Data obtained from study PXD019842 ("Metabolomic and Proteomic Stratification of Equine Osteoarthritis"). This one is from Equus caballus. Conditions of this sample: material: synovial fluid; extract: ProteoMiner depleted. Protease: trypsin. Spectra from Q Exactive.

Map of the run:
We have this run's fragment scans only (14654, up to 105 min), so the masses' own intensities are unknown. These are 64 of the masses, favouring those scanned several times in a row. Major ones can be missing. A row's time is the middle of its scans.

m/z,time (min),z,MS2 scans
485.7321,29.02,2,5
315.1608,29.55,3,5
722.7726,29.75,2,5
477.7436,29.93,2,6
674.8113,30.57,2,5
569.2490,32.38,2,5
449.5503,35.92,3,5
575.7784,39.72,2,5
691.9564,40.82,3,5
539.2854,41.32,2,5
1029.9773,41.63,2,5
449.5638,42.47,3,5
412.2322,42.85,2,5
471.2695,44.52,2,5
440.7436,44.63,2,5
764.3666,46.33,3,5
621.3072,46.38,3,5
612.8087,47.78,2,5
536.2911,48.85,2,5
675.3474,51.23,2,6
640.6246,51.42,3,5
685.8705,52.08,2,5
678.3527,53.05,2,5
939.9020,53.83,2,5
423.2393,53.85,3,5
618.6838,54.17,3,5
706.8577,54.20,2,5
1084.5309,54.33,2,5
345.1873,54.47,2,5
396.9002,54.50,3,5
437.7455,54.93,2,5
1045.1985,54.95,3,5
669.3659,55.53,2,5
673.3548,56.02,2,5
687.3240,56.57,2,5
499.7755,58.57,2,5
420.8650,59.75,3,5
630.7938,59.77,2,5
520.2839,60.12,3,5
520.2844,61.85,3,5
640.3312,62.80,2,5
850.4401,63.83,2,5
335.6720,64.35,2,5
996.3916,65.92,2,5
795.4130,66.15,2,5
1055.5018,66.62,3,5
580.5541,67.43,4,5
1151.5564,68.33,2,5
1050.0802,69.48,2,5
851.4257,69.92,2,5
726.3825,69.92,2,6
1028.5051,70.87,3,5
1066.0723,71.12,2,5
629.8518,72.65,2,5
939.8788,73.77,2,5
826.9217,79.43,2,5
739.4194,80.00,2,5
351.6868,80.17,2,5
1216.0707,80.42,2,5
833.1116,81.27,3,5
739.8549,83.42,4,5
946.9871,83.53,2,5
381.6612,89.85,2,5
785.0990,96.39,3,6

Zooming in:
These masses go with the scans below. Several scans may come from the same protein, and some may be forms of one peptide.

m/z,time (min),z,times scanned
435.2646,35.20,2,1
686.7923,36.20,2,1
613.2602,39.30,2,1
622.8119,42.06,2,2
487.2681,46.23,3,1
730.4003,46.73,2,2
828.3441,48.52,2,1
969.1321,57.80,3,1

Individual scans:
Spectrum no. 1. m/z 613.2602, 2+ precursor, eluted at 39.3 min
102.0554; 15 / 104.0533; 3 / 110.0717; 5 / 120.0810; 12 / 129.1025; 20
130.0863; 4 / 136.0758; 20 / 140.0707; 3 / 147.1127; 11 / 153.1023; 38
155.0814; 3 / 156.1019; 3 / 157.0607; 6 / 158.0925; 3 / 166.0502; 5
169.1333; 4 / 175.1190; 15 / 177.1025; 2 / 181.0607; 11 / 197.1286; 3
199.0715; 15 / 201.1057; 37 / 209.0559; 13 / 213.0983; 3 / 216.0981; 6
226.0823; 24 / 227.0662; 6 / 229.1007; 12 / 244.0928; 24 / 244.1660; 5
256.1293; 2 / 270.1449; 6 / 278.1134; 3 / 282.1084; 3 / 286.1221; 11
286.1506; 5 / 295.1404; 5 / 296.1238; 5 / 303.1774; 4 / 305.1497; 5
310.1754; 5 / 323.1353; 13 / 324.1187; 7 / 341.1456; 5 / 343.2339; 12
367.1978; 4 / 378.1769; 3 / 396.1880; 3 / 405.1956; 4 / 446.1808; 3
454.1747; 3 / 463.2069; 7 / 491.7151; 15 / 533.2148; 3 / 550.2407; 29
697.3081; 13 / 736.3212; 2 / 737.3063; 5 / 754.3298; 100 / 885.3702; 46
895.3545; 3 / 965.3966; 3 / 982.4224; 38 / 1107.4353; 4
Peptide: ENPMGFSC(+57.02)QR
Certainty: 0.99
What each peak is: [(175.1190, "y1"), (303.1774, "y2"), (463.2069, "y3"), (550.2407, "y4"), (697.3081, "y5"), (754.3298, "y6"), (885.3702, "y7"), (982.4224, "y8"), (491.7151, "y8(2+)"), (244.0928, "b2"), (341.1456, "b3"), (158.0925, "y1-NH3"), (286.1506, "y2-NH3"), (446.1808, "y3-NH3"), (533.2148, "y4-NH3"), (736.3212, "y6-H2O"), (737.3063, "y6-NH3"), (965.3966, "y8-NH3"), (226.0823, "b2-H2O"), (227.0662, "b2-NH3"), (323.1353, "b3-H2O"), (324.1187, "b3-NH3"), (454.1747, "b4-H2O"), (102.0554, "a1"), (216.0981, "a2"), (201.1057, "internal-PM-CO"), (229.1007, "internal-PM"), (286.1221, "internal-PMG"), (104.0533, "imm. M"), (120.0810, "imm. F")]

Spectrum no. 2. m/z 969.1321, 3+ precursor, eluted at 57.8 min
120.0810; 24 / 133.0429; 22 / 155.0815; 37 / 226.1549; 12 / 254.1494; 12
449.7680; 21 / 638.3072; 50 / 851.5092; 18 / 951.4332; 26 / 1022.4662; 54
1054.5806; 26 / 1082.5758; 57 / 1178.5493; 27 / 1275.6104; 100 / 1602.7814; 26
Peptide: VSVRPLAQC(+57.02)APGSC(+57.02)FPGVAC(+57.02)TQTASGAR
Certainty: 0.60
What each peak is: [(951.4332, "y9"), (1022.4662, "y10"), (1178.5493, "y12"), (1275.6104, "y13"), (638.3072, "y13(2+)"), (851.5092, "b8"), (1082.5758, "b10"), (1054.5806, "a10"), (155.0815, "internal-PG"), (254.1494, "internal-PGV"), (120.0810, "imm. F"), (133.0429, "imm. C(cam)")]

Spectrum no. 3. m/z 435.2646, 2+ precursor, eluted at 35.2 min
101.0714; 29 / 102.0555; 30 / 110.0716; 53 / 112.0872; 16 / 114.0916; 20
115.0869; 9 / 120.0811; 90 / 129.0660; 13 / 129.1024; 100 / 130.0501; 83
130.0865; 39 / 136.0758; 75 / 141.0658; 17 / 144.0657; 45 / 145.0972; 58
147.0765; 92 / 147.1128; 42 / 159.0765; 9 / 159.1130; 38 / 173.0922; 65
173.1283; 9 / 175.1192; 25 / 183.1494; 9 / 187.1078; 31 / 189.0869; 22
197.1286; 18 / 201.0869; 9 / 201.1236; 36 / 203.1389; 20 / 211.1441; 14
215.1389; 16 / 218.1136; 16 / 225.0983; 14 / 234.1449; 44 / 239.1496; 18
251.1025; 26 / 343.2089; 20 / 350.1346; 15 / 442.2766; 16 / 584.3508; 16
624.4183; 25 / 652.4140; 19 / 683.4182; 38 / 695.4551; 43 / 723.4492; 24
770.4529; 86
Peptide: VSVRPLAQ
Certainty: 0.99
What each peak is: [(147.0765, "y1"), (218.1136, "y2"), (584.3508, "y5"), (683.4182, "y6"), (770.4529, "y7"), (187.1078, "b2"), (442.2766, "b4"), (652.4140, "b6"), (723.4492, "b7"), (129.0660, "y1-H2O"), (130.0501, "y1-NH3"), (201.0869, "y2-NH3"), (159.1130, "a2"), (624.4183, "a6"), (695.4551, "a7"), (343.2089, "internal-SVR"), (101.0714, "imm. Q"), (112.0872, "imm. R-NH3")]

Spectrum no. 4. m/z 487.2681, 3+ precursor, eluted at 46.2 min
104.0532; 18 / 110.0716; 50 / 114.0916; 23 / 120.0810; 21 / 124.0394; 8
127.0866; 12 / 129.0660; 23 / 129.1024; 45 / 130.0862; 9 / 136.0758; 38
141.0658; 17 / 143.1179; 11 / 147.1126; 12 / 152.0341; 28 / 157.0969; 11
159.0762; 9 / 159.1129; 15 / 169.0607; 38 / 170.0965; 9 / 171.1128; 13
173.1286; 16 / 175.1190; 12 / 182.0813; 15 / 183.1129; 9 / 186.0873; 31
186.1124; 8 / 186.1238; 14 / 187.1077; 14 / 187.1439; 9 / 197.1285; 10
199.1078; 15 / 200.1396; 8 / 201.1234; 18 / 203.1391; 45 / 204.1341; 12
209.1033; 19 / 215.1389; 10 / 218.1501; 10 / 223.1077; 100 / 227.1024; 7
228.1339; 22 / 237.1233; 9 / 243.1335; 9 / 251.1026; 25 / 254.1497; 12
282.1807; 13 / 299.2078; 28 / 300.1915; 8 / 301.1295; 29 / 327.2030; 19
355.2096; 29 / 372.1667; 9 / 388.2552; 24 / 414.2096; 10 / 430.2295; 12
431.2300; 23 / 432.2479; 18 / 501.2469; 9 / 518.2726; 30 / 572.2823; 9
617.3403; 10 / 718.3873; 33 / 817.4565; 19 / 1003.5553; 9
Peptide: GQGTLSVVTVYHAK
Certainty: 0.99
What each peak is: [(147.1126, "y1"), (218.1501, "y2"), (355.2096, "y3"), (518.2726, "y4"), (617.3403, "y5"), (718.3873, "y6"), (817.4565, "y7"), (1003.5553, "y9"), (186.0873, "b2"), (129.1024, "y1-H2O"), (130.0862, "y1-NH3"), (200.1396, "y2-H2O"), (201.1234, "y2-NH3"), (501.2469, "y4-NH3"), (169.0607, "b2-NH3"), (282.1807, "internal-LSV-H2O"), (300.1915, "internal-LSV"), (372.1667, "internal-YHA"), (110.0716, "imm. H"), (136.0758, "imm. Y")]

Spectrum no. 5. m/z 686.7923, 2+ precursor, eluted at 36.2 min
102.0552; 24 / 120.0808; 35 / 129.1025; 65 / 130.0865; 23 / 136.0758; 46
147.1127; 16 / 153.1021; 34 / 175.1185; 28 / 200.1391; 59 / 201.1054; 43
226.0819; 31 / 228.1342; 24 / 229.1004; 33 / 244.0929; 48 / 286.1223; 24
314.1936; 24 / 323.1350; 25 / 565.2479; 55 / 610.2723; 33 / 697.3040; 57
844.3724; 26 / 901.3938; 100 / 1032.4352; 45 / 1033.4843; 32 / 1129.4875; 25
Against scan 1, the neutral mass is about 147.06 Da heavier. The peaks in common include scan 1's b2 and y1. Shifted by that mass: that scan's y3 to 610.2723 (y4 here), y4 to 697.3040 (y5 here), y5 to 844.3724 (y6 here), y6 to 901.3938 (y7 here), y7 to 1032.4352 (y8 here).
Peptide: ENPMGFSC(+47.98)QRR
Certainty: 0.85
What each peak is: [(175.1185, "y1"), (610.2723, "y4"), (697.3040, "y5"), (844.3724, "y6"), (901.3938, "y7"), (1032.4352, "y8"), (1129.4875, "y9"), (565.2479, "y9(2+)"), (244.0929, "b2"), (314.1936, "y2-NH3"), (226.0819, "b2-H2O"), (323.1350, "b3-H2O"), (102.0552, "a1"), (201.1054, "internal-PM-CO"), (229.1004, "internal-PM"), (286.1223, "internal-PMG"), (120.0808, "imm. F")]

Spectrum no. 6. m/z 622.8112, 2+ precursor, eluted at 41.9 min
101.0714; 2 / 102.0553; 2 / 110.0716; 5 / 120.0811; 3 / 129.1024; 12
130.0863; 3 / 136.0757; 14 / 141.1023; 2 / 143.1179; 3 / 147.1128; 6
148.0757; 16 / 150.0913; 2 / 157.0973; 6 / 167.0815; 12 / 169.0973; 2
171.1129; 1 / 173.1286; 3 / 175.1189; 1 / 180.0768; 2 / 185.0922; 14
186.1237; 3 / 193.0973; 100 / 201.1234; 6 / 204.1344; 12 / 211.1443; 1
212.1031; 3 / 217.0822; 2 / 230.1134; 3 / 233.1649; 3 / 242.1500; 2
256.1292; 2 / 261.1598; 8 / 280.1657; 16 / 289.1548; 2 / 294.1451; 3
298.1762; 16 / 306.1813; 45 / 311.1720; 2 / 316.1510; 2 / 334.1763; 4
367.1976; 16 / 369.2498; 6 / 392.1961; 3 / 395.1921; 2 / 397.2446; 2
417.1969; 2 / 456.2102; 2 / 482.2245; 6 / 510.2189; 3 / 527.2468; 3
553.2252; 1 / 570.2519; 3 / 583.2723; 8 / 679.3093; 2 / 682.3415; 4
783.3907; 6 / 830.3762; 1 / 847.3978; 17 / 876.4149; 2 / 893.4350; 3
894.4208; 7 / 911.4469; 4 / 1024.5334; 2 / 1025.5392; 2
Peptide: (+57.02)-YLQTVTDYGK
Certainty: 0.85
What each peak is: [(147.1128, "y1"), (204.1344, "y2"), (367.1976, "y3"), (482.2245, "y4"), (583.2723, "y5"), (682.3415, "y6"), (783.3907, "y7"), (392.1961, "y7(2+)"), (911.4469, "y8"), (1024.5334, "y9"), (334.1763, "b2"), (129.1024, "y1-H2O"), (130.0863, "y1-NH3"), (186.1237, "y2-H2O"), (893.4350, "y8-H2O"), (894.4208, "y8-NH3"), (193.0973, "a1"), (306.1813, "a2"), (173.1286, "internal-TV-CO"), (201.1234, "internal-TV"), (212.1031, "internal-QT-H2O"), (217.0822, "internal-TD"), (230.1134, "internal-QT"), (242.1500, "internal-LQ"), (316.1510, "internal-VTD"), (417.1969, "internal-TVTD"), (101.0714, "imm. Q"), (136.0757, "imm. Y"), (1025.5392, "y9+i")]

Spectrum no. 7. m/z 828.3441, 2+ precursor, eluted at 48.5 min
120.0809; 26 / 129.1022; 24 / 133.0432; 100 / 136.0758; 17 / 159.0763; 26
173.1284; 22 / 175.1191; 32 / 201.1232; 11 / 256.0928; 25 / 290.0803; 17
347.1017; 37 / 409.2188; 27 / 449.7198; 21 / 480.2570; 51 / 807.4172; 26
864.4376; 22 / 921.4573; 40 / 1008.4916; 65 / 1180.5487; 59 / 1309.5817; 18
Peptide: DAC(+57.02)EGDSGGPMVASFR
Certainty: 0.99
What each peak is: [(175.1191, "y1"), (409.2188, "y3"), (480.2570, "y4"), (807.4172, "y7"), (864.4376, "y8"), (921.4573, "y9"), (1008.4916, "y10"), (1180.5487, "y12"), (1309.5817, "y13"), (347.1017, "b3"), (159.0763, "a2"), (290.0803, "internal-C(+57.02)E"), (120.0809, "imm. F"), (133.0432, "imm. C(cam)")]

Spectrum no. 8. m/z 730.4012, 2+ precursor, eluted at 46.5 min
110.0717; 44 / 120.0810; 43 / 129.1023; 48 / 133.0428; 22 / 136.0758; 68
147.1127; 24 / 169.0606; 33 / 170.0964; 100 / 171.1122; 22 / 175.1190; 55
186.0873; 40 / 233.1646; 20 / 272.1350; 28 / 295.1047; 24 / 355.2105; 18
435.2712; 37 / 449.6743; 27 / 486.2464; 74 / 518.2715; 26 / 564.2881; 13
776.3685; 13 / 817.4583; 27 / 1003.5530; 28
Same neutral mass as scan 4, at another charge and at about the same time. Shared peaks include that scan's b2, y1, y3, y4, y7 and y9.
Peptide: GQGTLSVVTVYHAK
Certainty: 0.90
What each peak is: [(147.1127, "y1"), (355.2105, "y3"), (518.2715, "y4"), (817.4583, "y7"), (1003.5530, "y9"), (186.0873, "b2"), (129.1023, "y1-H2O"), (169.0606, "b2-NH3"), (110.0717, "imm. H"), (136.0758, "imm. Y")]

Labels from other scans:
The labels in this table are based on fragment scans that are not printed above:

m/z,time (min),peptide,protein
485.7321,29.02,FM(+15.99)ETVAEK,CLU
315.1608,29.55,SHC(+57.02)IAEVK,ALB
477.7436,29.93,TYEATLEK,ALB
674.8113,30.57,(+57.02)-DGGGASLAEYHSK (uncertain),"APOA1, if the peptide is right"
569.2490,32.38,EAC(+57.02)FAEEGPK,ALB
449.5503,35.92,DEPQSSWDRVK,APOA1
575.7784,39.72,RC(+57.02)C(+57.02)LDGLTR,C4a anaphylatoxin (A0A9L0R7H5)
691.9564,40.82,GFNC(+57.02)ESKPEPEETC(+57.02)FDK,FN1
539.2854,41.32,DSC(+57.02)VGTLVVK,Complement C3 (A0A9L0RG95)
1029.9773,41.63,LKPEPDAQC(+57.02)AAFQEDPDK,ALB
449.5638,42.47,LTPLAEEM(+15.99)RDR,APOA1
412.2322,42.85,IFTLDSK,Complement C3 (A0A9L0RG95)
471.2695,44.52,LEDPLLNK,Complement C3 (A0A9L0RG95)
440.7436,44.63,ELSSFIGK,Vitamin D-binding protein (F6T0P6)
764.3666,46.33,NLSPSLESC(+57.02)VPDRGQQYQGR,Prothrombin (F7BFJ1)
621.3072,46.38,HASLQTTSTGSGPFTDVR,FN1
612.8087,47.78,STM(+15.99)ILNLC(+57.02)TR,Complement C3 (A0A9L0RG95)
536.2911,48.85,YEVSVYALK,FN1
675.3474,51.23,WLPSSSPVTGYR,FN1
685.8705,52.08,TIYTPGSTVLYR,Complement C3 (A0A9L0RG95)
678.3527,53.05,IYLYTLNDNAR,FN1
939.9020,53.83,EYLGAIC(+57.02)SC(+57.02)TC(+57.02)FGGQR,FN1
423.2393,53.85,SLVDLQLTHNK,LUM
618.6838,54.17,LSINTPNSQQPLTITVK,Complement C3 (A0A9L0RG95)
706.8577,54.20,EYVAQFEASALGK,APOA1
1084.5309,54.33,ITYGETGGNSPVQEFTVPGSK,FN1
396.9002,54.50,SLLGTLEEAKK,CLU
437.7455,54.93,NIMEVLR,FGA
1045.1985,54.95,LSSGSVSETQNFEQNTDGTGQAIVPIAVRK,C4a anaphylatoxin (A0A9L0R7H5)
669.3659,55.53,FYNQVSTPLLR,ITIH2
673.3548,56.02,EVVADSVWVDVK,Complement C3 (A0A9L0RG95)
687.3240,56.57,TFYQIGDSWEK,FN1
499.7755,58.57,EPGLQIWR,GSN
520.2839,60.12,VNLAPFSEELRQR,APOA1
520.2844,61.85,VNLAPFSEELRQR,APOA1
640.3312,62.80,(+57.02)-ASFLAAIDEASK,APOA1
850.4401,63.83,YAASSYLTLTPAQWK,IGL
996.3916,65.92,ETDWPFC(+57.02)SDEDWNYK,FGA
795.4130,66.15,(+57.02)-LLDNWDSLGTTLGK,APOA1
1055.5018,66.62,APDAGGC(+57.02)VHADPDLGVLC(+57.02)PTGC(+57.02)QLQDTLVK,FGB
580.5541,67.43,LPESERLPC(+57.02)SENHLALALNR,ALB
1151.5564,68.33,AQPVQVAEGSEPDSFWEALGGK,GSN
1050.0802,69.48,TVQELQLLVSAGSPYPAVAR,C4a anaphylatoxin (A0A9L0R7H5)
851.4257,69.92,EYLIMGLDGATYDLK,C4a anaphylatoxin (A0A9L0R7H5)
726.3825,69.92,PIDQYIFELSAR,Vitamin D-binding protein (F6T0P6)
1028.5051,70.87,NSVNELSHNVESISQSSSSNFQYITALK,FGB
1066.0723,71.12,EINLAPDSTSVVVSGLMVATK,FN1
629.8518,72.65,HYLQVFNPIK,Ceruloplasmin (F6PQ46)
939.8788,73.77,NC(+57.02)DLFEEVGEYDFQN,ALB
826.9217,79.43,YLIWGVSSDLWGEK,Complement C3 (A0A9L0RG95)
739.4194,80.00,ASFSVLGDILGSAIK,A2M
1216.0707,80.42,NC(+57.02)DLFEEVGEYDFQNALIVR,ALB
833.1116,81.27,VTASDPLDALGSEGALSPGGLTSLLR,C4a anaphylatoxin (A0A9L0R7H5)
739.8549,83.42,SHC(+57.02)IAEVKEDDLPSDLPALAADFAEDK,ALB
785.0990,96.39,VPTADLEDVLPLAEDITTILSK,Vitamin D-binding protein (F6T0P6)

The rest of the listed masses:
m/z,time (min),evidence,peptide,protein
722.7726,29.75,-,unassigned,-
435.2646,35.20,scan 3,VSVRPLAQ,COMP
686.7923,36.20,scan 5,ENPMGFSC(+47.98)QRR,Complement C3 (A0A9L0RG95)
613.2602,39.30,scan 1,ENPMGFSC(+57.02)QR,Complement C3 (A0A9L0RG95)
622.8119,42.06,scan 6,(+57.02)-YLQTVTDYGK,APOA2
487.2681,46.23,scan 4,GQGTLSVVTVYHAK,Complement C3 (A0A9L0RG95)
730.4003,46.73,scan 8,GQGTLSVVTVYHAK,Complement C3 (A0A9L0RG95)
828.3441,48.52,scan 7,DAC(+57.02)EGDSGGPMVASFR,PROC
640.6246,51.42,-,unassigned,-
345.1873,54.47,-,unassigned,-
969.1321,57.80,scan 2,VSVRPLAQC(+57.02)APGSC(+57.02)FPGVAC(+57.02)TQTASGAR (uncertain),"COMP, if the peptide is right"
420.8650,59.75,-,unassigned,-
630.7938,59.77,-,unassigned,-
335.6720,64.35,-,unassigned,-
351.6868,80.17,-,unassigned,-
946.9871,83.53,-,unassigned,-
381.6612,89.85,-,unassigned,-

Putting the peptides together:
- Scans 1, 4, 5 and 8: 3 peptides of Complement C3 (C3, A0A9L0RG95). These scans cover residues 773-783 and 1411-1424 of its 1736 residues.